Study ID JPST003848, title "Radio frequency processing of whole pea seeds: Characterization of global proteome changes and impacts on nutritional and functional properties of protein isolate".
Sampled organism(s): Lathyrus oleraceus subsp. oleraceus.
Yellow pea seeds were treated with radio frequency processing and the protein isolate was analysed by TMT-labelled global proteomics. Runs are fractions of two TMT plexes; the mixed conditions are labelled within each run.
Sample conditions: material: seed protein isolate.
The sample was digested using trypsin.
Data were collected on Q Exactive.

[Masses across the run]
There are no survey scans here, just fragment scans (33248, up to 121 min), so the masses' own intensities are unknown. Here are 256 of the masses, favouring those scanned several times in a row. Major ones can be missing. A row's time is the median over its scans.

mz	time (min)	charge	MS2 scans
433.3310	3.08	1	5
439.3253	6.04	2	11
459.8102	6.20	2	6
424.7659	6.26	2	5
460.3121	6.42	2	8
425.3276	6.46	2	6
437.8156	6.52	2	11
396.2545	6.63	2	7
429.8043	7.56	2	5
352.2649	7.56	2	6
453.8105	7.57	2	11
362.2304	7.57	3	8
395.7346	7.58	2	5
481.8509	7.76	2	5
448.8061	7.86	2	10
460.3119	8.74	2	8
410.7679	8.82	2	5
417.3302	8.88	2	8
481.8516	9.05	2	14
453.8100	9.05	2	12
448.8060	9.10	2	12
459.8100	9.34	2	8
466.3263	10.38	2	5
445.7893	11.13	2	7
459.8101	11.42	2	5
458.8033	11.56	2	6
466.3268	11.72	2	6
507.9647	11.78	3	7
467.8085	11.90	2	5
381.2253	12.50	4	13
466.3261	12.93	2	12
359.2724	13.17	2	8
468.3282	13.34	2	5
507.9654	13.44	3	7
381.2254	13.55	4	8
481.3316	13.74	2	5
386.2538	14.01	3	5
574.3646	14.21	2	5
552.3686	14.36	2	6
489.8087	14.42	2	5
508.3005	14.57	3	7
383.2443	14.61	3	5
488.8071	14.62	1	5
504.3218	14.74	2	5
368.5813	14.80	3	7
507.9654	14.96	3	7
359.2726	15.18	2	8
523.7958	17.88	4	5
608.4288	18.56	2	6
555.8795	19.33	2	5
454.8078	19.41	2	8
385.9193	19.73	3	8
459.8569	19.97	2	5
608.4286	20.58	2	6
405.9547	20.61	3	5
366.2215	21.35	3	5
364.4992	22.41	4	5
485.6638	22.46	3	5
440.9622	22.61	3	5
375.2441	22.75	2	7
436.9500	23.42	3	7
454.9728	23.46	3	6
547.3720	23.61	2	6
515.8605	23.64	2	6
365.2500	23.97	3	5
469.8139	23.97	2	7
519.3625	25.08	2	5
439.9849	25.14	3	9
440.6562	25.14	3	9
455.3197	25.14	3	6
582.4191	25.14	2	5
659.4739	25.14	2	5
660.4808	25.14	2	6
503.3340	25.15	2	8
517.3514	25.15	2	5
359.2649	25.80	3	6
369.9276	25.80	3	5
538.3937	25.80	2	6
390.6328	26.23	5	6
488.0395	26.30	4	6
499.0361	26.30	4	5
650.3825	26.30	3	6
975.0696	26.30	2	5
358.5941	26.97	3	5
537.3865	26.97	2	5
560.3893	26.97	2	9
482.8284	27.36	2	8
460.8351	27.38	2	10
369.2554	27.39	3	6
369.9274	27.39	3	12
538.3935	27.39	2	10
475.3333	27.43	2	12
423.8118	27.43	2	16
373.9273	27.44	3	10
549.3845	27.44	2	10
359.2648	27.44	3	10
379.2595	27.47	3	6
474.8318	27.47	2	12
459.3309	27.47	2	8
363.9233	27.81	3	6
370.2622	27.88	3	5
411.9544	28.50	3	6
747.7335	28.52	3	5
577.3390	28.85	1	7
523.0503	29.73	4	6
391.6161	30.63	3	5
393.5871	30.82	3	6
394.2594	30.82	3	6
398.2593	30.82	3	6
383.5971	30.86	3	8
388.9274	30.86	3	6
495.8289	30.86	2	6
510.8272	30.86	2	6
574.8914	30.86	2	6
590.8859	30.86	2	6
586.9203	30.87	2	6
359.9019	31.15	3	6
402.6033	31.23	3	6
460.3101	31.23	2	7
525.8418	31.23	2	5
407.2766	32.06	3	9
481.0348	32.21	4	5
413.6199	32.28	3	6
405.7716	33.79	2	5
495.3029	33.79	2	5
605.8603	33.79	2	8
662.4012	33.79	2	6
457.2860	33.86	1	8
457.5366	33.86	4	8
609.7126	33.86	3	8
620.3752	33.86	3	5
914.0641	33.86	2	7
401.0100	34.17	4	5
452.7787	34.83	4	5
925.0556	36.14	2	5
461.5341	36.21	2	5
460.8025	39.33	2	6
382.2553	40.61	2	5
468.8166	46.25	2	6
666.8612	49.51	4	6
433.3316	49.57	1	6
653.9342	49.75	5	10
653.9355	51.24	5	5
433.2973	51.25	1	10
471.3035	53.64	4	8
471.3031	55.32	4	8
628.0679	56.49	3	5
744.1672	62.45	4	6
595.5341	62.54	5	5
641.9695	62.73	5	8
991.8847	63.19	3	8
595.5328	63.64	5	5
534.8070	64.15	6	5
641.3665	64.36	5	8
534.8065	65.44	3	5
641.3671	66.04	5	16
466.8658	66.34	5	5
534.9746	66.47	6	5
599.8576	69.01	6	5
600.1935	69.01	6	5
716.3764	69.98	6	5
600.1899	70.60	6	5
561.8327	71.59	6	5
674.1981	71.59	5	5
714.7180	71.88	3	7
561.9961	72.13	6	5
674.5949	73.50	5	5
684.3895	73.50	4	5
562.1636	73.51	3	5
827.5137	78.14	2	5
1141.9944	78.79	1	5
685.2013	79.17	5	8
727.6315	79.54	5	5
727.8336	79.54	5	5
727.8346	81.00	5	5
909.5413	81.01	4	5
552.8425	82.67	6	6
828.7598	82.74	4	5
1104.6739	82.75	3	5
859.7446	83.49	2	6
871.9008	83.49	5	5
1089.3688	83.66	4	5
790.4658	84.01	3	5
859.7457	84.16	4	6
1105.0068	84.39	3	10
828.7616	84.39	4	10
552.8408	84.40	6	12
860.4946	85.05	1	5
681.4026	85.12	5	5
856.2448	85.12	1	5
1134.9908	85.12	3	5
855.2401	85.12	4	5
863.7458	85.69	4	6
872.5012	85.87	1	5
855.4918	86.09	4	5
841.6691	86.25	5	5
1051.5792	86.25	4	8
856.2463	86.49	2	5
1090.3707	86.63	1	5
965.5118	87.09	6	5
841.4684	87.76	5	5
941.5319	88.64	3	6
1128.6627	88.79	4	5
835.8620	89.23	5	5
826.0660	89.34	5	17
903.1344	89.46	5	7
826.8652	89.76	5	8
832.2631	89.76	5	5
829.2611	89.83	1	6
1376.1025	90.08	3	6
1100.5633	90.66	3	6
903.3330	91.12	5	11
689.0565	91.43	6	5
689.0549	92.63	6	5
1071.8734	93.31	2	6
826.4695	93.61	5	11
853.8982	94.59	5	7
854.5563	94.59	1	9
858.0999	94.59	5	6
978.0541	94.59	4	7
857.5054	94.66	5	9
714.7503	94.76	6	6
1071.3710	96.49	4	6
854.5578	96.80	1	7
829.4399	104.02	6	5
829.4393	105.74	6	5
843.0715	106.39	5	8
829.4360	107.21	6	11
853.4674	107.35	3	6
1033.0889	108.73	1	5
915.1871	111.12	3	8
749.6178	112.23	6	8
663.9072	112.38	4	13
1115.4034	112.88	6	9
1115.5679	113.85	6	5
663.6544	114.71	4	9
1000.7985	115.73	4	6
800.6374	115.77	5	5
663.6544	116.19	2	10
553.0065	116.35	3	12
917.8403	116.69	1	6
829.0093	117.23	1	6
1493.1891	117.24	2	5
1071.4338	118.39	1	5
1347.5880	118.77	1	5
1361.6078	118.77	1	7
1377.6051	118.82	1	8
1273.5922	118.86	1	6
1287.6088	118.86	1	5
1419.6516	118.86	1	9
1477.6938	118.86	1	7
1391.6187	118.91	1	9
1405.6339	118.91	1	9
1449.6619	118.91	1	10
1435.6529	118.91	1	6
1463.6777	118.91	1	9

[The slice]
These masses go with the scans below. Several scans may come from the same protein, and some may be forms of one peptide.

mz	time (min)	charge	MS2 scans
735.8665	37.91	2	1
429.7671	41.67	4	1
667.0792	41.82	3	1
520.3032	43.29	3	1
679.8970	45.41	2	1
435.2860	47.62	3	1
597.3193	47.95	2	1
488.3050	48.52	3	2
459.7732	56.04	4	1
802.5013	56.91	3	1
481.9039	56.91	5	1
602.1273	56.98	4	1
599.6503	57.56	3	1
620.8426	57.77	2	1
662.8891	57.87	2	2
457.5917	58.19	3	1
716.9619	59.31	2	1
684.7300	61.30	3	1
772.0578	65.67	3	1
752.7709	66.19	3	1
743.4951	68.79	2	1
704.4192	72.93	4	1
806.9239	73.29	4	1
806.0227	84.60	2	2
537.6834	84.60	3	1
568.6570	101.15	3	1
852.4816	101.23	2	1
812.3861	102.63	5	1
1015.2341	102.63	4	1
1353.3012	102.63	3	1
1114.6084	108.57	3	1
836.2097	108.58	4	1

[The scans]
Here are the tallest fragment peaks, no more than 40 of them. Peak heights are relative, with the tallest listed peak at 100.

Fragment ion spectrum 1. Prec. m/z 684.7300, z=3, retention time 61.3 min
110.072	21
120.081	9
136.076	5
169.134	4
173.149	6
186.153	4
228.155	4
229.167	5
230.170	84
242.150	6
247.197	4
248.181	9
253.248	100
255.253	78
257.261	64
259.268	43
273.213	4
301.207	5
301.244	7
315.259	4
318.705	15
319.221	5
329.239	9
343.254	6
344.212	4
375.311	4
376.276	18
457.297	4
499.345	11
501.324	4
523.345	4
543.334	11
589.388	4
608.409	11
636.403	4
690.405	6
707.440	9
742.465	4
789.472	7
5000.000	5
Assigned peaks:
376.28  y1 +K[+229.1629]
523.35  y2 +F
329.24  b1 +[+229.1629]-V
499.35  b3 +IG
636.40  b4 +H
318.71  b4(2+)
707.44  b5 +A
301.24  a1
608.41  a4
110.07  Imm-H
120.08  Imm-F
136.08  Imm-Y
230.17  intact tag
Possible peptides:
1. [+229.1629]-VIGHAFYSTPINFK[+229.1629], 0.90
From: non-specific serine/threonine protein kinase (KIW84_053605, A0A9D5AGF3)

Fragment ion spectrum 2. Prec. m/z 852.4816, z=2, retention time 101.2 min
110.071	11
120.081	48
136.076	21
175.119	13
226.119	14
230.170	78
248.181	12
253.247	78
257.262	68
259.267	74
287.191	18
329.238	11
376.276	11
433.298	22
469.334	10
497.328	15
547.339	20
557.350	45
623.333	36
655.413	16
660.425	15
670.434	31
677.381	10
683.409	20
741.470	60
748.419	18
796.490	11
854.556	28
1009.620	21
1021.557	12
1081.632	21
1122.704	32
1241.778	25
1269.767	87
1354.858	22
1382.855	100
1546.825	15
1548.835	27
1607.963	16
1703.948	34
Assigned peaks:
175.12  y1 +R
623.33  y5
1021.56  y9
287.19  b1 +[+229.1629]-G
497.33  b3 +PL
683.41  b4 +W
796.49  b5 +I
1081.63  b8 +LGD
469.33  a3
655.41  a4
1703.95  p
120.08  Imm-F
230.17  intact tag
Possible peptides:
1. [+229.1629]-GPLWILGDIFMGR, 0.99
From: Bifunctional AP-4-A phosphorylase/ADP sulfurylase (KIW84_014867, A0A9D5BP74)

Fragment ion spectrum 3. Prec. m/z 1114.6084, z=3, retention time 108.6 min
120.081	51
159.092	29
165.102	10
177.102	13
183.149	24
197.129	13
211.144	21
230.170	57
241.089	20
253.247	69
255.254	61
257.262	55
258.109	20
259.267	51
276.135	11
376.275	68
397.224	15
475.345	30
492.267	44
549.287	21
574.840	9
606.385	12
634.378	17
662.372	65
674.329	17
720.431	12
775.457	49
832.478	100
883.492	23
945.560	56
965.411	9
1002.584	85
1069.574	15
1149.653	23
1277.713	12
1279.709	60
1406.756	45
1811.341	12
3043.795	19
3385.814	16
Assigned peaks:
376.28  y1 +K[+229.1629]
475.35  y2 +V
606.39  y3 +M
720.43  y4 +N
883.49  y5 +Y
1069.57  y6 +W
1279.71  y8 +PI
492.27  b2 +[+229.1629]-FD
549.29  b3 +G
662.37  b4 +L
775.46  b5 +L
832.48  b6 +G
945.56  b7 +L
1002.58  b8 +G
1149.65  b9 +F
1277.71  b10 +Q
1406.76  b11 +E
634.38  a4
183.15  internal PI-CO
197.13  internal VP
211.14  internal PI
258.11  internal QE
276.14  internal FQ
397.22  internal PIW
674.33  internal PIWYN
120.08  Imm-F
159.09  Imm-W
230.17  intact tag
Possible peptides:
1. [+229.1629]-FDGLLGLGFQEISVGNSVPIWYNMVK[+229.1629], 0.99
From: Bifunctional AP-4-A phosphorylase/ADP sulfurylase (KIW84_014867, A0A9D5BP74)

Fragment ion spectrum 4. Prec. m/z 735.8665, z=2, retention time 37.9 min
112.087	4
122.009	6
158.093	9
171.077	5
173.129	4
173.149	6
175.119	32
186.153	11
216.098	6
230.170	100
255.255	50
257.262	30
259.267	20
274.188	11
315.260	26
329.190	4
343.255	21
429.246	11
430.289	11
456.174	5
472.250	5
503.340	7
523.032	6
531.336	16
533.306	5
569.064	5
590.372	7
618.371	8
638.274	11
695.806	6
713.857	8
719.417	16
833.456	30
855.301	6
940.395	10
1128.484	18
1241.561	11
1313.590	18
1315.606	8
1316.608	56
Assigned peaks:
175.12  y1 +R
274.19  y2 +V
638.27  y5 +C[+45.9877]NT
940.40  y8 +STN
1128.48  y10 +ST
343.26  b1 +[+229.1629]-I
430.29  b2 +S
531.34  b3 +T
618.37  b4 +S
719.42  b5 +T
833.46  b6 +N
158.09  y1-NH3
472.25  y4-NH3
315.26  a1
503.34  a3
590.37  a4
112.09  Imm-R-NH3
230.17  intact tag
Possible peptides:
1. [+229.1629]-ISTSTNC[+45.9877]NTVR, 0.90
From: Non-specific lipid-transfer protein 1 (A0A161AT60)

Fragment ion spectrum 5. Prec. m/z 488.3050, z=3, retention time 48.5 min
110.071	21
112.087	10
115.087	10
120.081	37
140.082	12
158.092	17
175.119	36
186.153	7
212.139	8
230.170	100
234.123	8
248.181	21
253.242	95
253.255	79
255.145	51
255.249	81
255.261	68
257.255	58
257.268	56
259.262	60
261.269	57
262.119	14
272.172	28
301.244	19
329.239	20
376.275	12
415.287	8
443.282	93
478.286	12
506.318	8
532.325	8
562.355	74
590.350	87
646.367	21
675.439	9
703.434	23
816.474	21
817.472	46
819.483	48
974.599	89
Assigned peaks: -
Possible peptides: not identified

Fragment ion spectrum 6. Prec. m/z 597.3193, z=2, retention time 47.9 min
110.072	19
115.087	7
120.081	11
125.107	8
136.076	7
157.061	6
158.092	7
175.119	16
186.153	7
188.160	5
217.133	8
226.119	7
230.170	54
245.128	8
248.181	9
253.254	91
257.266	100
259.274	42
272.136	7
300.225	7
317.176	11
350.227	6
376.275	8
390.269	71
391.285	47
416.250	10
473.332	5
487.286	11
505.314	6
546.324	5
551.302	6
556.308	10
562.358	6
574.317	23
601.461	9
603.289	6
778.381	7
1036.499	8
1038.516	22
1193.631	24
Assigned peaks:
175.12  y1 +R
778.38  y7
416.25  b1 +[+229.1629]-W
487.29  b2 +A
574.32  b3 +S
158.09  y1-NH3
272.14  y2-NH3
603.29  y5-NH3
556.31  b3-H2O
546.32  a3
1193.63  p
120.08  Imm-F
230.17  intact tag
Possible peptides:
1. [+229.1629]-WASPFSNR, 0.70
2. something else, 0.30
From: glutathione transferase (KIW84_076608, A0A9D4VYI6), if the peptide is right

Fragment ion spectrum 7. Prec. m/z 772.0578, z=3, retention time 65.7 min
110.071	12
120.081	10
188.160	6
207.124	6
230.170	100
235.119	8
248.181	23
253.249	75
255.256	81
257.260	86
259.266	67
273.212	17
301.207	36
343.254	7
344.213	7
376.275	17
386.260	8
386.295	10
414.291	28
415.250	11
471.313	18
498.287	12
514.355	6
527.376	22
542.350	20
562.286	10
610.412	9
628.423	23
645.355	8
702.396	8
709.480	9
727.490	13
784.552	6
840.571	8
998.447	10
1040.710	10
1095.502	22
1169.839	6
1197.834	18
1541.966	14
Assigned peaks:
376.28  y1 +K[+229.1629]
998.45  y7
1095.50  y8 +P
343.25  b1 +[+229.1629]-L
471.31  b2 +Q
542.35  b3 +A
514.36  a3
230.17  intact tag
Possible peptides:
1. [+229.1629]-LQAPNNASPPPPC[+45.9877]C[+45.9877]AGVK[+229.1629], 0.75
2. something else, 0.25
From: Non-specific lipid-transfer protein 1 (A0A161AT60), if the peptide is right

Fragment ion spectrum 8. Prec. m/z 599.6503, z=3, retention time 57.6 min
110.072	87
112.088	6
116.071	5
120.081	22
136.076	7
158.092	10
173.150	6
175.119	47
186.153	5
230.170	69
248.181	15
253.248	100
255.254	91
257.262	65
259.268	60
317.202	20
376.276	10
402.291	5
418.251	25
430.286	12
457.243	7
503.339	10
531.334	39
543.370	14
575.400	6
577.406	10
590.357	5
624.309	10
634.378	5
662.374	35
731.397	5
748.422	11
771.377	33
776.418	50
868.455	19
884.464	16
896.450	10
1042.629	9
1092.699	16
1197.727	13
Assigned peaks:
175.12  y1 +R
624.31  y5
771.38  y6 +F
884.46  y7 +L
317.20  b1 +[+229.1629]-S
418.25  b2 +T
531.33  b3 +L
662.37  b4 +M
776.42  b5 +N
457.24  b6(2+) +H
158.09  y1-NH3
896.45  b6-NH3
503.34  a3
634.38  a4
748.42  a5
110.07  Imm-H
112.09  Imm-R-NH3
120.08  Imm-F
230.17  intact tag
Possible peptides:
1. [+229.1629]-STLMNHLFNTSFR, 0.99
From: Protein ROOT HAIR DEFECTIVE 3 homolog (KIW84_014648, A0A9D5GZD3)

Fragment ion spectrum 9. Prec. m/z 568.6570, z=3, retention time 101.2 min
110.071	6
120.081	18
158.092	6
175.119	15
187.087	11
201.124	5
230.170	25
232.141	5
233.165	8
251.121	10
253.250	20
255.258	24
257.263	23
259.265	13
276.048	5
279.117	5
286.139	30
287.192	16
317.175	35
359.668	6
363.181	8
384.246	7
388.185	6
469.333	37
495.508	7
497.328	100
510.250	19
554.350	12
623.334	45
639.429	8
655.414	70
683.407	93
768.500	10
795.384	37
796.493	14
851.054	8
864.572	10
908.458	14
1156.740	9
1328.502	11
Same neutral mass as scan 2, at another charge and at about the same time. The peaks in common include scan 2's b1, b3, b4, b5, y1 and y5.
Assigned peaks:
175.12  y1 +R
232.14  y2 +G
363.18  y3 +M
510.25  y4 +F
623.33  y5 +I
795.38  y7 +GD
908.46  y8 +L
287.19  b1 +[+229.1629]-G
384.25  b2 +P
497.33  b3 +L
683.41  b4 +W
796.49  b5 +I
158.09  y1-NH3
469.33  a3
655.41  a4
768.50  a5
251.12  internal FM-CO
279.12  internal FM
286.14  internal LGD
120.08  Imm-F
230.17  intact tag
Possible peptides:
1. [+229.1629]-GPLWILGDIFMGR, 0.99
From: Bifunctional AP-4-A phosphorylase/ADP sulfurylase (KIW84_014867, A0A9D5BP74)

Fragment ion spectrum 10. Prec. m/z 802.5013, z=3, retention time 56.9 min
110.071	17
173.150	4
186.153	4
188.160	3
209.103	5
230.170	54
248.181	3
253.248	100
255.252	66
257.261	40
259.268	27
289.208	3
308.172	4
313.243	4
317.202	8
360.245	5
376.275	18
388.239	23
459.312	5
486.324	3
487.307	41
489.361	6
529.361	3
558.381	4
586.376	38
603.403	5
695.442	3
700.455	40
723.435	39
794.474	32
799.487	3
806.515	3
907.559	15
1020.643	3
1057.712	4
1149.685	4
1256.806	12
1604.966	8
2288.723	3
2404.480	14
Assigned peaks:
376.28  y1 +K[+229.1629]
489.36  y2 +I
603.40  y3 +N
700.46  y4 +P
1057.71  y5 +K[+229.1629]
529.36  y5(2+)
1256.81  y7 +AQ
806.52  y10(2+) +LLE
317.20  b1 +[+229.1629]-S
388.24  b2 +A
487.31  b3 +V
586.38  b4 +V
723.44  b5 +H
794.47  b6 +A
907.56  b7 +L
1020.64  b8 +L
1149.69  b9 +E
289.21  a1
360.25  a2
459.31  a3
558.38  a4
695.44  a5
209.10  internal HA
308.17  internal VHA
486.32  internal QK[+229.1629]
110.07  Imm-H
230.17  intact tag
Possible peptides:
1. [+229.1629]-SAVVHALLEAQK[+229.1629]PNIK[+229.1629], 0.99
From: Glycosyltransferase (KIW84_020490, A0A9D4Y6H8)

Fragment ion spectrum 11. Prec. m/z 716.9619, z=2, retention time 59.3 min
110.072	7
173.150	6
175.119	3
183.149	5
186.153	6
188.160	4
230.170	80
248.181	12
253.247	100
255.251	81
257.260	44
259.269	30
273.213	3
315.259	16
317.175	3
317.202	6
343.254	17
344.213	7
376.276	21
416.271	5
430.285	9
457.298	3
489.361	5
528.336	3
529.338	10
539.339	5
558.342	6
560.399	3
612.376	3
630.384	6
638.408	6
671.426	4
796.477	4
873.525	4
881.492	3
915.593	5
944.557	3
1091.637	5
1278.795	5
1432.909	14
Assigned peaks:
376.28  y1 +K[+229.1629]
489.36  y2 +L
560.40  y3 +A
343.25  b1 +[+229.1629]-L
430.29  b2 +S
558.34  b3 +Q
671.43  b4 +L
873.53  b6 +TT
944.56  b7 +A
315.26  a1
1432.91  p
230.17  intact tag
Possible peptides:
1. [+229.1629]-LSQLTTALK[+229.1629], 0.99
From: ER membrane protein complex subunit 2 (KIW84_030378, A0A9D4XMN7)

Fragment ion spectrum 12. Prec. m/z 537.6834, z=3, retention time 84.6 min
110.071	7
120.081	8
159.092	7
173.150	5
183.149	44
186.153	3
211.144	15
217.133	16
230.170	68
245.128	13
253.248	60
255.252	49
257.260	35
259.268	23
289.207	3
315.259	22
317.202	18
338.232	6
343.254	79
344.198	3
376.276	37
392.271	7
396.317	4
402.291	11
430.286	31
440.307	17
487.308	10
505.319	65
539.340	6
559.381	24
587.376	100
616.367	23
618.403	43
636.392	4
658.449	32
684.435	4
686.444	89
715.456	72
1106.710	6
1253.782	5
Assigned peaks:
376.28  y1 +K[+229.1629]
505.32  y2 +E
618.40  y3 +L
715.46  y4 +P
343.25  b1 +[+229.1629]-L
440.31  b2 +P
587.38  b3 +F
686.44  b4 +V
1106.71  b8
487.31  y2-H2O
315.26  a1
559.38  a3
658.45  a4
183.15  internal PL-CO
211.14  internal PL
217.13  internal PF-CO
245.13  internal PF
344.20  internal PFV
120.08  Imm-F
230.17  intact tag
Possible peptides:
1. [+229.1629]-LPFVPLPLEK[+229.1629], 0.99
From: 4-hydroxy-tetrahydrodipicolinate synthase (KIW84_033796, A0A9D4Y2C1)

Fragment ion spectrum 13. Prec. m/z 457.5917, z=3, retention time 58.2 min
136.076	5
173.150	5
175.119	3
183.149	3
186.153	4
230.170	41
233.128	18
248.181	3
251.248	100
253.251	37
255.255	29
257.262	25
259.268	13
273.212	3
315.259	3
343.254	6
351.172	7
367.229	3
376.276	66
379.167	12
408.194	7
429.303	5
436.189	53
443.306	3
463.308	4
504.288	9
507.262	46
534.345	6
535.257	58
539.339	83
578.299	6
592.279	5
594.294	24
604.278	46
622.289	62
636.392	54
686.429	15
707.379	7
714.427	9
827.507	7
Assigned peaks:
376.28  y1 +K[+229.1629]
539.34  y2 +Y
636.39  y3 +P
379.17  b1 +[+229.1629]-C[+45.9877]
436.19  b2 +G
535.26  b3 +V
622.29  b4 +S
604.28  b4-H2O
351.17  a1
408.19  a2
507.26  a3
594.29  a4
136.08  Imm-Y
230.17  intact tag
Possible peptides:
1. [+229.1629]-C[+45.9877]GVSIPYK[+229.1629], 0.90
From: Non-specific lipid-transfer protein 1 (A0A161AT60)

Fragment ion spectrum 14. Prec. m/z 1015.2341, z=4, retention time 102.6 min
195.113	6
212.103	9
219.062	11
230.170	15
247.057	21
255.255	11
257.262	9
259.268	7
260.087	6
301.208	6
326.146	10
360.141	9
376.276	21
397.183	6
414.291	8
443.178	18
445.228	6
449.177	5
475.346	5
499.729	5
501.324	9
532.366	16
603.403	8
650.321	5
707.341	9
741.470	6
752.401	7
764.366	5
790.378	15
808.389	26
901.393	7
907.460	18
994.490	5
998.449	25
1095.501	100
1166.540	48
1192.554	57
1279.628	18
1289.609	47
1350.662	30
Assigned peaks:
376.28  y1 +K[+229.1629]
475.35  y2 +V
532.37  y3 +G
603.40  y4 +A
752.40  y5 +C[+45.9877]
901.39  y6 +C[+45.9877]
998.45  y7 +P
499.73  y7(2+)
1095.50  y8 +P
1192.55  y9 +P
1289.61  y10 +P
301.21  b1 +[+229.1629]-A
414.29  b2 +L
501.32  b3 +S
650.32  b4 +C[+45.9877]
707.34  b5 +G
808.39  b6 +T
907.46  b7 +V
994.49  b8 +S
1166.54  y20-NH3(2+)
790.38  b6-H2O
195.11  internal PP
212.10  internal PN
219.06  internal PC[+45.9877]-CO
247.06  internal PC[+45.9877]
326.15  internal PNN
397.18  internal APNN
230.17  intact tag
Possible peptides:
1. [+229.1629]-ALSC[+45.9877]GTVSADLAPC[+45.9877]VTYLQAPNNASPPPPC[+45.9877]C[+45.9877]AGVK[+229.1629], 0.90
From: a variant or close relative of Non-specific lipid-transfer protein 1 (A0A161AT60)

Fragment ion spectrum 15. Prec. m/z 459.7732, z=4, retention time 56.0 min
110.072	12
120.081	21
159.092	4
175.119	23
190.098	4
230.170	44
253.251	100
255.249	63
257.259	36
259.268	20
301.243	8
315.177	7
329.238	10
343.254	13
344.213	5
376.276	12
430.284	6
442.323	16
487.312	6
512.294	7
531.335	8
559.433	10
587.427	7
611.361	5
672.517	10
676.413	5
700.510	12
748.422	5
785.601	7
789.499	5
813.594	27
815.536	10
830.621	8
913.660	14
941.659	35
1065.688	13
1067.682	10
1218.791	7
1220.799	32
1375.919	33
Assigned peaks:
175.12  y1 +R
512.29  y4 +VTH
611.36  y5 +V
748.42  y6 +H
329.24  b1 +[+229.1629]-V
430.28  b2 +T
531.34  b3 +T
301.24  a1
110.07  Imm-H
120.08  Imm-F
230.17  intact tag
Possible peptides:
1. [+229.1629]-VTTLLSPFHVVTHR, 0.99
From: CYTH domain-containing protein (KIW84_041215, A0A9D4X7H3)
Likely interfering peptide: [+229.1629]-K[+229.1629]ILQLFR, 3+, precursor 459.31. Ions: y5 676.41, b2 700.51, y6 789.50, b3 813.59, b4 941.66

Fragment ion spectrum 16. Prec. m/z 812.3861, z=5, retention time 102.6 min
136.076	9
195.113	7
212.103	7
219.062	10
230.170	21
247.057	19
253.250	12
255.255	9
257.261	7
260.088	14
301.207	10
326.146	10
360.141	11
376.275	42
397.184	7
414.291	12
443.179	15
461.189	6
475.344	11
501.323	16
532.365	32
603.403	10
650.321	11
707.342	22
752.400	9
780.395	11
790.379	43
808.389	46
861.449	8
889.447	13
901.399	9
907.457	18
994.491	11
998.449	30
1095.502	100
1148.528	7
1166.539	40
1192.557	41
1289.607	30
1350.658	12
Same neutral mass as scan 14, in a different charge state and at about the same time. Recurring here: scan 14's y3, y4, y5, y6, y7, y8, y9 and y10.
Assigned peaks:
376.28  y1 +K[+229.1629]
475.34  y2 +V
532.37  y3 +G
603.40  y4 +A
752.40  y5 +C[+45.9877]
901.40  y6 +C[+45.9877]
998.45  y7 +P
1095.50  y8 +P
1192.56  y9 +P
1289.61  y10 +P
301.21  b1 +[+229.1629]-A
414.29  b2 +L
501.32  b3 +S
650.32  b4 +C[+45.9877]
707.34  b5 +G
808.39  b6 +T
907.46  b7 +V
994.49  b8 +S
1166.54  y20-NH3(2+)
790.38  b6-H2O
889.45  b7-H2O
780.40  a6
195.11  internal PP
212.10  internal PN
219.06  internal PC[+45.9877]-CO
247.06  internal PC[+45.9877]
326.15  internal PNN
397.18  internal APNN
136.08  Imm-Y
230.17  intact tag
Possible peptides:
1. [+229.1629]-ALSC[+45.9877]GTVSADLAPC[+45.9877]VTYLQAPNNASPPPPC[+45.9877]C[+45.9877]AGVK[+229.1629], 0.90
From: a variant or close relative of Non-specific lipid-transfer protein 1 (A0A161AT60)

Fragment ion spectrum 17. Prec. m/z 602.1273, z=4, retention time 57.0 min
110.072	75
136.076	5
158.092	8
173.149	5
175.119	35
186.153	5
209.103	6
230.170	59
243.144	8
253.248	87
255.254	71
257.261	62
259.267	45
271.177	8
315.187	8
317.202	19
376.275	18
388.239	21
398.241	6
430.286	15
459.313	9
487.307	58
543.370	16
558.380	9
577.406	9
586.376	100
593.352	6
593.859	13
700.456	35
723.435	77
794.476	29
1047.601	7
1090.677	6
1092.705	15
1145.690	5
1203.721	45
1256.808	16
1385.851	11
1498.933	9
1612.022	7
The same neutral mass as scan 10, in a different charge state and at about the same time. The peaks in common include that scan's b2, b3, b4, b5, b6, y1, y4 and y7.
Assigned peaks:
376.28  y1 +K[+229.1629]
700.46  y4 +PNI
1256.81  y7 +AQK[+229.1629]
1385.85  y8 +E
1498.93  y9 +L
1612.02  y10 +L
317.20  b1 +[+229.1629]-S
388.24  b2 +A
487.31  b3 +V
586.38  b4 +V
723.44  b5 +H
794.48  b6 +A
459.31  a3
558.38  a4
209.10  internal HA
110.07  Imm-H
230.17  intact tag
Possible peptides:
1. [+229.1629]-SAVVHALLEAQK[+229.1629]PNIK[+229.1629], 0.99
From: Glycosyltransferase (KIW84_020490, A0A9D4Y6H8)

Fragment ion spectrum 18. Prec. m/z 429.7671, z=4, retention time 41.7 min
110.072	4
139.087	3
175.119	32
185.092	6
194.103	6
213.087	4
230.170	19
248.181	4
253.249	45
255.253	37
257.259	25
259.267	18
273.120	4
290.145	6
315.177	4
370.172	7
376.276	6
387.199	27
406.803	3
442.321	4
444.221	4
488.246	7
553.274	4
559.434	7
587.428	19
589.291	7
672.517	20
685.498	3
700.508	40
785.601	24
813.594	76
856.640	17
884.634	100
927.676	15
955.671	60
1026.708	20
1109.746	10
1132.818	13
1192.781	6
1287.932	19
Assigned peaks:
175.12  y1 +R
290.15  y2 +D
387.20  y3 +P
194.10  y3(2+)
488.25  y4 +T
589.29  y5 +T
587.43  b1 +[+229.1629]-K[+229.1629]
700.51  b2 +L
813.59  b3 +L
884.63  b4 +A
955.67  b5 +A
1026.71  b6 +A
273.12  y2-NH3
370.17  y3-NH3
1109.75  b7-H2O
559.43  a1
672.52  a2
785.60  a3
856.64  a4
927.68  a5
185.09  internal PD-CO
213.09  internal PD
230.17  intact tag
Possible peptides:
1. [+229.1629]-K[+229.1629]LLAAATTTPDR, 0.99
From: Non-specific lipid-transfer protein 1 (A0A161AT60)

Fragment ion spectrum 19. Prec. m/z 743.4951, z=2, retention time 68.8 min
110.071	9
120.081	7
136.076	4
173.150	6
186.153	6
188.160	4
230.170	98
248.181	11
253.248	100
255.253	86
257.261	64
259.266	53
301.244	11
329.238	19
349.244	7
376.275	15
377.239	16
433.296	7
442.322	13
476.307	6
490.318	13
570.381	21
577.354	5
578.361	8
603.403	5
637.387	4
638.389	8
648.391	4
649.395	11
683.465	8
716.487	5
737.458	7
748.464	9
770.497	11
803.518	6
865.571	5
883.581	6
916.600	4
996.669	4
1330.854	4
Assigned peaks:
376.28  y1 +K[+229.1629]
490.32  y2 +N
603.40  y3 +I
716.49  y4 +L
803.52  y5 +S
916.60  y6 +L
329.24  b1 +[+229.1629]-V
442.32  b2 +L
570.38  b3 +Q
683.47  b4 +L
770.50  b5 +S
883.58  b6 +L
996.67  b7 +I
865.57  b6-H2O
301.24  a1
230.17  intact tag
Possible peptides:
1. [+229.1629]-VLQLSLINK[+229.1629], 0.99
From: Protein ROOT HAIR DEFECTIVE 3 homolog (KIW84_014648, A0A9D5GZD3)

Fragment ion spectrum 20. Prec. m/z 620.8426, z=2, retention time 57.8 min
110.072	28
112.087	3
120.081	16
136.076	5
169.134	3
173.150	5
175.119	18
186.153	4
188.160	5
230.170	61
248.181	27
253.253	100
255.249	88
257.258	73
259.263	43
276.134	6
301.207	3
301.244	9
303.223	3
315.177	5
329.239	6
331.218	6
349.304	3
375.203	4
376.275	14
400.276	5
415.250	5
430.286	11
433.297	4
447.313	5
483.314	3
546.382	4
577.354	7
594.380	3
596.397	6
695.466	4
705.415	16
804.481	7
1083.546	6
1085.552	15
Assigned peaks:
175.12  y1 +R
331.22  b1 +[+229.1629]-T
430.29  b2 +V
577.35  b3 +F
705.42  b4 +Q
804.48  b5 +V
303.22  a1
112.09  Imm-R-NH3
120.08  Imm-F
230.17  intact tag
Possible peptides:
1. [+229.1629]-TVFQVMMR, 0.90
From: Protein ROOT HAIR DEFECTIVE 3 homolog (KIW84_014648, A0A9D5GZD3)

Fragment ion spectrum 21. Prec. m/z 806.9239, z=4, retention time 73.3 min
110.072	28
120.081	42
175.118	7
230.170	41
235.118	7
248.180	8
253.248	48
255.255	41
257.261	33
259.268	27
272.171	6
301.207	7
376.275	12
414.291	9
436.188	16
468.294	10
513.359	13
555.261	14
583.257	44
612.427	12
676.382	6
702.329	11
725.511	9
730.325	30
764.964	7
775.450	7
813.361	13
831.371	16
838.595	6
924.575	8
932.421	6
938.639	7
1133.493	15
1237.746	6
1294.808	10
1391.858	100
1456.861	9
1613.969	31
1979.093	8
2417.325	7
Assigned peaks:
175.12  y1 +R
272.17  y2 +P
468.29  y4 +PV
938.64  y6 +LK[+229.1629]
1294.81  y9 +LNE
1391.86  y10 +P
764.96  y11(2+) +H
1979.09  y15
436.19  b2 +[+229.1629]-GC[+45.9877]
583.26  b3 +F
730.33  b4 +F
831.37  b5 +T
932.42  b6 +T
1133.49  b9 +SGG
813.36  b5-H2O
555.26  a3
702.33  a4
235.12  internal HP
924.58  internal PLNELK[+229.1629]
110.07  Imm-H
120.08  Imm-F
230.17  intact tag
Possible peptides:
1. [+229.1629]-GC[+45.9877]FFTTSGGLSSFEHPLNELK[+229.1629]PVPR, 0.90
From: DUF3700 domain-containing protein (KIW84_065526, A0A9D5AAI0)
Likely interfering peptide: [+229.1629]-AIVVLLVNEGK[+229.1629], 2+, precursor 807.03. Ions: y1 376.28, b2 414.29, b3 513.36, b4 612.43, y4 676.38, b5 725.51, y5 775.45, b6 838.60

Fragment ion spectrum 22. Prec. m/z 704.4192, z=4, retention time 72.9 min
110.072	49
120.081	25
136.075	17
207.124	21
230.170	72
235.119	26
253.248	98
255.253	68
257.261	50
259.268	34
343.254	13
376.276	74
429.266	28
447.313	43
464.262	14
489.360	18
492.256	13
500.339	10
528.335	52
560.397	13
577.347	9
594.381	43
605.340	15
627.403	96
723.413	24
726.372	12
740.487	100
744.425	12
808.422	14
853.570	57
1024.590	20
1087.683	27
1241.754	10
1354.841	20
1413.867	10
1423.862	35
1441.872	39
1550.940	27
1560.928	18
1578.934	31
Assigned peaks:
376.28  y1 +K[+229.1629]
447.31  y2 +A
594.38  y3 +F
1024.59  y7
429.27  b2 +[+229.1629]-AQ
528.34  b3 +V
627.40  b4 +V
740.49  b5 +I
853.57  b6 +I
1087.68  b8 +PH
1241.75  b10 +PG
1354.84  b11 +L
1441.87  b12 +S
1578.93  b13 +H
1423.86  b12-H2O
1560.93  b13-H2O
500.34  a3
1550.94  a13
207.12  internal PH-CO
235.12  internal PH
492.26  internal PGLSH
605.34  internal PGLSHL
110.07  Imm-H
120.08  Imm-F
230.17  intact tag
Possible peptides:
1. [+229.1629]-AQVVIIPHPGLSHLVSTLEFAK[+229.1629], 0.99
From: Glycosyltransferase (KIW84_020490, A0A9D4Y6H8)

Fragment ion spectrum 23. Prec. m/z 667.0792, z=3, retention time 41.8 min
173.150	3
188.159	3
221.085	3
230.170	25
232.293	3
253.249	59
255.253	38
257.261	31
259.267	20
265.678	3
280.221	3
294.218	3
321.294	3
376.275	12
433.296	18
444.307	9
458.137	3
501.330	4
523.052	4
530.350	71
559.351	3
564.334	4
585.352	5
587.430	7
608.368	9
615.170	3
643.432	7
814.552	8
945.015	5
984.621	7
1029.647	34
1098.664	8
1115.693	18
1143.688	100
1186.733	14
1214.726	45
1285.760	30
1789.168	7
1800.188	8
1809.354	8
Assigned peaks:
376.28  y1 +K[+229.1629]
433.30  y2 +G
530.35  y3 +P
265.68  y3(2+)
643.43  y4 +L
587.43  b1 +[+229.1629]-K[+229.1629]
294.22  b1(2+)
814.55  b3 +LN
1029.65  b5 +TN
1143.69  b6 +N
1214.73  b7 +A
1285.76  b8 +A
1115.69  a6
1186.73  a7
230.17  intact tag
Possible peptides:
1. [+229.1629]-K[+229.1629]LNTNNAAALPGK[+229.1629], 0.99
From: Non-specific lipid-transfer protein 1 (A0A161AT60)

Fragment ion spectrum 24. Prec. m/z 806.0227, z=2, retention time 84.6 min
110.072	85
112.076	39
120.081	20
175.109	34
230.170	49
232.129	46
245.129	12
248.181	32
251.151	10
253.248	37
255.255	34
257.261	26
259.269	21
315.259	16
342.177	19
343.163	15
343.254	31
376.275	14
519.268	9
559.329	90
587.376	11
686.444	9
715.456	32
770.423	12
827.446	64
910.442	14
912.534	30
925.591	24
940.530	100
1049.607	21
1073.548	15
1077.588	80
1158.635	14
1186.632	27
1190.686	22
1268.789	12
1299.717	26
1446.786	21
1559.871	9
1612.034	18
Same neutral mass as scan 12, in a different charge state and at about the same time. The peaks in common include that scan's b1, b3, b4, y1 and y4.
Assigned peaks:
376.28  y1 +K[+229.1629]
715.46  y4 +PLE
925.59  y6 +PL
1268.79  y9 +PFV
343.25  b1 +[+229.1629]-L
587.38  b3 +PF
686.44  b4 +V
315.26  a1
120.08  Imm-F
230.17  intact tag
Possible peptides:
1. [+229.1629]-LPFVPLPLEK[+229.1629], 0.90
From: 4-hydroxy-tetrahydrodipicolinate synthase (KIW84_033796, A0A9D4Y2C1)

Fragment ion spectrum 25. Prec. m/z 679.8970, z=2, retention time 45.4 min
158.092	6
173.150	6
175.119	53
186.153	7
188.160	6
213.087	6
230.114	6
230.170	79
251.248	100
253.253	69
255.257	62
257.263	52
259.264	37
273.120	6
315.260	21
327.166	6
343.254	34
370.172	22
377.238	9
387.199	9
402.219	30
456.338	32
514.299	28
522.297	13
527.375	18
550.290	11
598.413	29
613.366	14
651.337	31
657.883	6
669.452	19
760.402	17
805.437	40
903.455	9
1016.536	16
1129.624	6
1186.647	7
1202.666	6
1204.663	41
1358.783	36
Against scan 18, this peptide measures about 357.26 Da lighter. Shared peaks include scan 18's y1 and y3. Shifted by that mass: scan 18's b2 to 343.25 (b1 here), b3 to 456.34 (b2 here), b4 to 527.38 (b3 here), b5 to 598.41 (b4 here), b6 to 669.45 (b5 here).
Assigned peaks:
175.12  y1 +R
387.20  y3 +PD
903.46  y9
1016.54  y10 +L
343.25  b1 +[+229.1629]-L
456.34  b2 +L
527.38  b3 +A
598.41  b4 +A
669.45  b5 +A
158.09  y1-NH3
273.12  y2-NH3
370.17  y3-NH3
315.26  a1
1358.78  p
230.17  intact tag
Possible peptides:
1. [+229.1629]-LLAAATTTPDR, 0.99
From: Non-specific lipid-transfer protein 1 (A0A161AT60)

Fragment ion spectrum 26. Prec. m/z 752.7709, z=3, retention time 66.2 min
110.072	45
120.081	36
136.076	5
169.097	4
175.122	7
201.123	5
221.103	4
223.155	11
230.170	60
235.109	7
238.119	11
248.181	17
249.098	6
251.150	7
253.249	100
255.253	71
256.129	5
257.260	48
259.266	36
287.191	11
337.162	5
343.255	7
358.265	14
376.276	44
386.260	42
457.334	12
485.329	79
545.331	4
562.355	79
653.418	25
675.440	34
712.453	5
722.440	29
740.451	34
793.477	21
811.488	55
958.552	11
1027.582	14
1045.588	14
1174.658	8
Assigned peaks:
376.28  y1 +K[+229.1629]
562.36  y2 +W
675.44  y3 +I
287.19  b1 +[+229.1629]-G
386.26  b2 +V
485.33  b3 +V
653.42  b5 +PA
740.45  b6 +S
811.49  b7 +A
958.55  b8 +F
1045.59  b9 +S
545.33  y2-NH3
722.44  b6-H2O
793.48  b7-H2O
1027.58  b9-H2O
358.27  a2
457.33  a3
712.45  a6
169.10  internal PA
201.12  internal SI
223.16  internal HI-CO
235.11  internal FS
238.12  internal PAS-H2O
251.15  internal HI
256.13  internal PAS
337.16  internal AQH
110.07  Imm-H
120.08  Imm-F
230.17  intact tag
Possible peptides:
1. [+229.1629]-GVVPASAFSISAQHIWK[+229.1629], 0.99
From: Protein ROOT HAIR DEFECTIVE 3 homolog (KIW84_014648, A0A9D5GZD3)

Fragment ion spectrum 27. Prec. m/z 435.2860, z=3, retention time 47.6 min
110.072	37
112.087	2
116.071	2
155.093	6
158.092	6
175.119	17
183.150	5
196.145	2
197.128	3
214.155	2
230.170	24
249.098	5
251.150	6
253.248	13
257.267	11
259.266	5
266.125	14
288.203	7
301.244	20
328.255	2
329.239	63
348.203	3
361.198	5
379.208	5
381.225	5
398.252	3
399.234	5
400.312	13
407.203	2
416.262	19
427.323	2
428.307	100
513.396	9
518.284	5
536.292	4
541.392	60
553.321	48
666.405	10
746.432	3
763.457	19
Assigned peaks:
175.12  y1 +R
288.20  y2 +L
416.26  y3 +Q
553.32  y4 +H
666.41  y5 +L
763.46  y6 +P
329.24  b1 +[+229.1629]-V
428.31  b2 +V
541.39  b3 +I
158.09  y1-NH3
398.25  y3-H2O
399.23  y3-NH3
536.29  y4-NH3
746.43  y6-NH3
301.24  a1
400.31  a2
513.40  a3
251.15  internal LH
266.13  internal HQ
348.20  internal PLH
379.21  internal LHQ
110.07  Imm-H
112.09  Imm-R-NH3
230.17  intact tag
Possible peptides:
1. [+229.1629]-VVIPLHQLR, 0.99
From: Cleavage polyadenylation factor subunit fip1 (KIW84_051560, A0A9D4WMP9)

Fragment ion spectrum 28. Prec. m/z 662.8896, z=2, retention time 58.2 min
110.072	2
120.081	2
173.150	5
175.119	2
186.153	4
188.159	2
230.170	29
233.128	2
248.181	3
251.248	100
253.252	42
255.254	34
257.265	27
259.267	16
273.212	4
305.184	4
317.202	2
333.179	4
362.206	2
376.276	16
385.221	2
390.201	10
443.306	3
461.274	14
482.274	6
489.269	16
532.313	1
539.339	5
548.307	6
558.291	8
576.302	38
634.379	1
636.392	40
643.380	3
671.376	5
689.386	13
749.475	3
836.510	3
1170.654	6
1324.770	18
Compared with scan 13, the neutral mass is about 45.99 Da lighter. The peaks in common include scan 13's y1, y2 and y3. Shifted by that mass: scan 13's b1 to 333.18, b2 to 390.20, b3 to 489.27, b4 to 576.30.
Assigned peaks:
376.28  y1 +K[+229.1629]
539.34  y2 +Y
636.39  y3 +P
749.48  y4 +I
836.51  y5 +S
333.18  b1 +[+229.1629]-C
390.20  b2 +G
489.27  b3 +V
576.30  b4 +S
689.39  b5 +I
558.29  b4-H2O
671.38  b5-H2O
305.18  a1
362.21  a2
461.27  a3
548.31  a4
1324.77  p
230.17  intact tag
Possible peptides:
1. [+229.1629]-CGVSIPYK[+229.1629], 0.90
From: Non-specific lipid-transfer protein 1 (A0A161AT60)

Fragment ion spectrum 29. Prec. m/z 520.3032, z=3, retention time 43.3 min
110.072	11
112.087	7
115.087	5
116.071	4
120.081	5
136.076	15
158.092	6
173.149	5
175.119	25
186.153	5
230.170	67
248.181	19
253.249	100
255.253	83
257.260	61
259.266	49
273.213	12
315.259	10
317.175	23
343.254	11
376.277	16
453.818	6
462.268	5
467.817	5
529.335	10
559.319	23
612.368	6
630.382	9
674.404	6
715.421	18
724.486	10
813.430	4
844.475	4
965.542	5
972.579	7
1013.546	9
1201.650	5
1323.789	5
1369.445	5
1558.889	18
Assigned peaks:
175.12  y1 +R
462.27  y4 +TSV
559.32  y5 +P
715.42  y6 +R
343.25  b1 +[+229.1629]-L
529.34  b2 +W
630.38  b3 +T
844.48  b5 +VD
158.09  y1-NH3
813.43  y7-NH3
1013.55  y9-NH3
612.37  b3-H2O
315.26  a1
1558.89  p
112.09  Imm-R-NH3
230.17  intact tag
Possible peptides:
1. [+229.1629]-LWTVDRPTSVR, 0.98
From: Peroxin-7 (KIW84_015268, A0A9D5H0P1)

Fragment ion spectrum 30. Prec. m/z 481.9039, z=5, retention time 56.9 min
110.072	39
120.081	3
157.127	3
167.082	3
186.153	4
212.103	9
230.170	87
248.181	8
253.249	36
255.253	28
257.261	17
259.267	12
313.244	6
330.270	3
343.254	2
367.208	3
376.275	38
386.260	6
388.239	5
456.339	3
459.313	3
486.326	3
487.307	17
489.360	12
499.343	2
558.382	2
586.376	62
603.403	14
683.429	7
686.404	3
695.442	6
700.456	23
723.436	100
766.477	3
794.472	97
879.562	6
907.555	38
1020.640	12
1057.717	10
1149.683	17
Same neutral mass as scan 10, in a different charge state and at about the same time. The peaks in common include that scan's b7, b8, b9, y1, y2, y3, y4 and y5.
Assigned peaks:
376.28  y1 +K[+229.1629]
489.36  y2 +I
603.40  y3 +N
700.46  y4 +P
1057.72  y5 +K[+229.1629]
388.24  b2 +[+229.1629]-SA
487.31  b3 +V
586.38  b4 +V
723.44  b5 +H
794.47  b6 +A
907.56  b7 +L
1020.64  b8 +L
1149.68  b9 +E
683.43  y4-NH3
459.31  a3
558.38  a4
695.44  a5
766.48  a6
879.56  a7
212.10  internal PN
486.33  internal QK[+229.1629]
686.40  internal EAQK[+229.1629]
110.07  Imm-H
230.17  intact tag
Possible peptides:
1. [+229.1629]-SAVVHALLEAQK[+229.1629]PNIK[+229.1629], 0.99
From: Glycosyltransferase (KIW84_020490, A0A9D4Y6H8)

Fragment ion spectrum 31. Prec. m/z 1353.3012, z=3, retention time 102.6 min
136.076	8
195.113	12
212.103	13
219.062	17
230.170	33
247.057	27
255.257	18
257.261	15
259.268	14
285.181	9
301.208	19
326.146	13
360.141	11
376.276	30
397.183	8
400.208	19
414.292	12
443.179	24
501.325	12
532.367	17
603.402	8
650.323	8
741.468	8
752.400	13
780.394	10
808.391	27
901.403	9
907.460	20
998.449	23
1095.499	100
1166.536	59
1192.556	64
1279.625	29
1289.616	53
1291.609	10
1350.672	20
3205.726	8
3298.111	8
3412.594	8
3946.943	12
Same neutral mass as scan 16, in a different charge state and at about the same time. Recurring here: that scan's y3, y4, y5, y6, y7, y8, y9 and y10.
Assigned peaks:
376.28  y1 +K[+229.1629]
532.37  y3 +GV
603.40  y4 +A
752.40  y5 +C[+45.9877]
901.40  y6 +C[+45.9877]
998.45  y7 +P
1095.50  y8 +P
1192.56  y9 +P
1289.62  y10 +P
301.21  b1 +[+229.1629]-A
414.29  b2 +L
501.33  b3 +S
650.32  b4 +C[+45.9877]
808.39  b6 +GT
907.46  b7 +V
1166.54  y20-NH3(2+)
780.39  a6
195.11  internal PP
212.10  internal PN
219.06  internal PC[+45.9877]-CO
247.06  internal PC[+45.9877]
326.15  internal PNN
397.18  internal APNN
136.08  Imm-Y
230.17  intact tag
Possible peptides:
1. [+229.1629]-ALSC[+45.9877]GTVSADLAPC[+45.9877]VTYLQAPNNASPPPPC[+45.9877]C[+45.9877]AGVK[+229.1629], 0.90
From: a variant or close relative of Non-specific lipid-transfer protein 1 (A0A161AT60)

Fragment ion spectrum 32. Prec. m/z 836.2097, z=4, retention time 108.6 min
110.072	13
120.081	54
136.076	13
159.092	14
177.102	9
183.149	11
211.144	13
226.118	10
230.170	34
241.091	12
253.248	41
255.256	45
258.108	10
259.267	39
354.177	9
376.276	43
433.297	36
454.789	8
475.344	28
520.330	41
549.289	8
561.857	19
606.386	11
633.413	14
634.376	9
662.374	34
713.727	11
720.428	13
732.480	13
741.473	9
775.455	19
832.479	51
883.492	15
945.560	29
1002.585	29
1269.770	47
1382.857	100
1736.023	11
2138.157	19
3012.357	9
The same neutral mass as scan 3, in a different charge state and at about the same time. The peaks in common include scan 3's b6, b7, b8, y1, y2, y3, y4 and y5.
Assigned peaks:
376.28  y1 +K[+229.1629]
475.34  y2 +V
606.39  y3 +M
720.43  y4 +N
883.49  y5 +Y
549.29  b3 +[+229.1629]-FDG
662.37  b4 +L
775.46  b5 +L
832.48  b6 +G
945.56  b7 +L
1002.59  b8 +G
634.38  a4
120.08  Imm-F
136.08  Imm-Y
159.09  Imm-W
230.17  intact tag
Possible peptides:
1. [+229.1629]-FDGLLGLGFQEISVGNSVPIWYNMVK[+229.1629], 0.90
From: Bifunctional AP-4-A phosphorylase/ADP sulfurylase (KIW84_014867, A0A9D5BP74)

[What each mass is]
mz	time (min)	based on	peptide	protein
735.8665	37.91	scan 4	[+229.1629]-ISTSTNC[+45.9877]NTVR	Non-specific lipid-transfer protein 1 (A0A161AT60)
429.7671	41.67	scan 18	[+229.1629]-K[+229.1629]LLAAATTTPDR	Non-specific lipid-transfer protein 1 (A0A161AT60)
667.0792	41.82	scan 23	[+229.1629]-K[+229.1629]LNTNNAAALPGK[+229.1629]	Non-specific lipid-transfer protein 1 (A0A161AT60)
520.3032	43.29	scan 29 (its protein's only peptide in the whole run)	[+229.1629]-LWTVDRPTSVR	Peroxin-7 (A0A9D5H0P1) (rests on one peptide)
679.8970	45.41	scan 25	[+229.1629]-LLAAATTTPDR	Non-specific lipid-transfer protein 1 (A0A161AT60)
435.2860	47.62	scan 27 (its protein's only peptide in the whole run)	[+229.1629]-VVIPLHQLR	Cleavage polyadenylation factor subunit fip1 (A0A9D4WMP9) (rests on one peptide)
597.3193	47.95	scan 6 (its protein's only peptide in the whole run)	[+229.1629]-WASPFSNR (uncertain)	glutathione transferase (A0A9D4VYI6), if the peptide is right (rests on one peptide)
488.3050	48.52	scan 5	not assigned	-
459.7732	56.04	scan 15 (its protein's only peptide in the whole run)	[+229.1629]-VTTLLSPFHVVTHR	CYTH domain-containing protein (A0A9D4X7H3) (rests on one peptide)
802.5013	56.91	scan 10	[+229.1629]-SAVVHALLEAQK[+229.1629]PNIK[+229.1629]	Glycosyltransferase (A0A9D4Y6H8)
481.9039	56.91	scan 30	[+229.1629]-SAVVHALLEAQK[+229.1629]PNIK[+229.1629]	Glycosyltransferase (A0A9D4Y6H8)
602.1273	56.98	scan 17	[+229.1629]-SAVVHALLEAQK[+229.1629]PNIK[+229.1629]	Glycosyltransferase (A0A9D4Y6H8)
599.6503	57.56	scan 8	[+229.1629]-STLMNHLFNTSFR	Protein ROOT HAIR DEFECTIVE 3 homolog (A0A9D5GZD3)
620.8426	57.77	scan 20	[+229.1629]-TVFQVMMR	Protein ROOT HAIR DEFECTIVE 3 homolog (A0A9D5GZD3)
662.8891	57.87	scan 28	[+229.1629]-CGVSIPYK[+229.1629]	Non-specific lipid-transfer protein 1 (A0A161AT60)
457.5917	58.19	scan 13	[+229.1629]-C[+45.9877]GVSIPYK[+229.1629]	Non-specific lipid-transfer protein 1 (A0A161AT60)
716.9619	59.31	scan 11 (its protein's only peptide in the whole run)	[+229.1629]-LSQLTTALK[+229.1629]	ER membrane protein complex subunit 2 (A0A9D4XMN7) (rests on one peptide)
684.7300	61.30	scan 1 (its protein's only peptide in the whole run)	[+229.1629]-VIGHAFYSTPINFK[+229.1629]	non-specific serine/threonine protein kinase (A0A9D5AGF3) (rests on one peptide)
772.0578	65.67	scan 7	[+229.1629]-LQAPNNASPPPPC[+45.9877]C[+45.9877]AGVK[+229.1629] (uncertain)	Non-specific lipid-transfer protein 1 (A0A161AT60), if the peptide is right
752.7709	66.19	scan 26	[+229.1629]-GVVPASAFSISAQHIWK[+229.1629]	Protein ROOT HAIR DEFECTIVE 3 homolog (A0A9D5GZD3)
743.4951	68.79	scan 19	[+229.1629]-VLQLSLINK[+229.1629]	Protein ROOT HAIR DEFECTIVE 3 homolog (A0A9D5GZD3)
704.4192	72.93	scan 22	[+229.1629]-AQVVIIPHPGLSHLVSTLEFAK[+229.1629]	Glycosyltransferase (A0A9D4Y6H8)
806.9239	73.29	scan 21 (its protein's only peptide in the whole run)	[+229.1629]-GC[+45.9877]FFTTSGGLSSFEHPLNELK[+229.1629]PVPR	DUF3700 domain-containing protein (A0A9D5AAI0) (rests on one peptide)
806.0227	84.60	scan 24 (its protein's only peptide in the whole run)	[+229.1629]-LPFVPLPLEK[+229.1629]	4-hydroxy-tetrahydrodipicolinate synthase (A0A9D4Y2C1) (rests on one peptide)
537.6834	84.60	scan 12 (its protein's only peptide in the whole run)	[+229.1629]-LPFVPLPLEK[+229.1629]	4-hydroxy-tetrahydrodipicolinate synthase (A0A9D4Y2C1) (rests on one peptide)
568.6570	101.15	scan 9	[+229.1629]-GPLWILGDIFMGR	Bifunctional AP-4-A phosphorylase/ADP sulfurylase (A0A9D5BP74)
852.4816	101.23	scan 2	[+229.1629]-GPLWILGDIFMGR	Bifunctional AP-4-A phosphorylase/ADP sulfurylase (A0A9D5BP74)
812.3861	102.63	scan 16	[+229.1629]-ALSC[+45.9877]GTVSADLAPC[+45.9877]VTYLQAPNNASPPPPC[+45.9877]C[+45.9877]AGVK[+229.1629]	a variant or close relative of Non-specific lipid-transfer protein 1 (A0A161AT60)
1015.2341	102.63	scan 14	[+229.1629]-ALSC[+45.9877]GTVSADLAPC[+45.9877]VTYLQAPNNASPPPPC[+45.9877]C[+45.9877]AGVK[+229.1629]	a variant or close relative of Non-specific lipid-transfer protein 1 (A0A161AT60)
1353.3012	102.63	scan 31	[+229.1629]-ALSC[+45.9877]GTVSADLAPC[+45.9877]VTYLQAPNNASPPPPC[+45.9877]C[+45.9877]AGVK[+229.1629]	a variant or close relative of Non-specific lipid-transfer protein 1 (A0A161AT60)
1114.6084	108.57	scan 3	[+229.1629]-FDGLLGLGFQEISVGNSVPIWYNMVK[+229.1629]	Bifunctional AP-4-A phosphorylase/ADP sulfurylase (A0A9D5BP74)
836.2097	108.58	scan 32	[+229.1629]-FDGLLGLGFQEISVGNSVPIWYNMVK[+229.1629]	Bifunctional AP-4-A phosphorylase/ADP sulfurylase (A0A9D5BP74)

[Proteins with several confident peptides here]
- Scans 2, 3, 9 and 32: 2 peptides of Bifunctional AP-4-A phosphorylase/ADP sulfurylase (KIW84_014867, A0A9D5BP74). These scans cover residues 183-208 and 473-485 of its 503 residues.
- Scans 4, 13, 14, 16, 18, 23, 25, 28 and 31: 6 peptides of Non-specific lipid-transfer protein 1 (A0A161AT60) or of its close relatives. Scan 7 may belong here too.
- Scans 8, 19, 20 and 26: 4 peptides of Protein ROOT HAIR DEFECTIVE 3 homolog (KIW84_014648, A0A9D5GZD3). These scans cover residues 55-67, 151-158, 255-271 and 605-613 of its 832 residues.
- Scans 10, 17, 22 and 30: 2 peptides of Glycosyltransferase (KIW84_020490, A0A9D4Y6H8). These scans cover residues 4-25 and 80-95 of its 482 residues.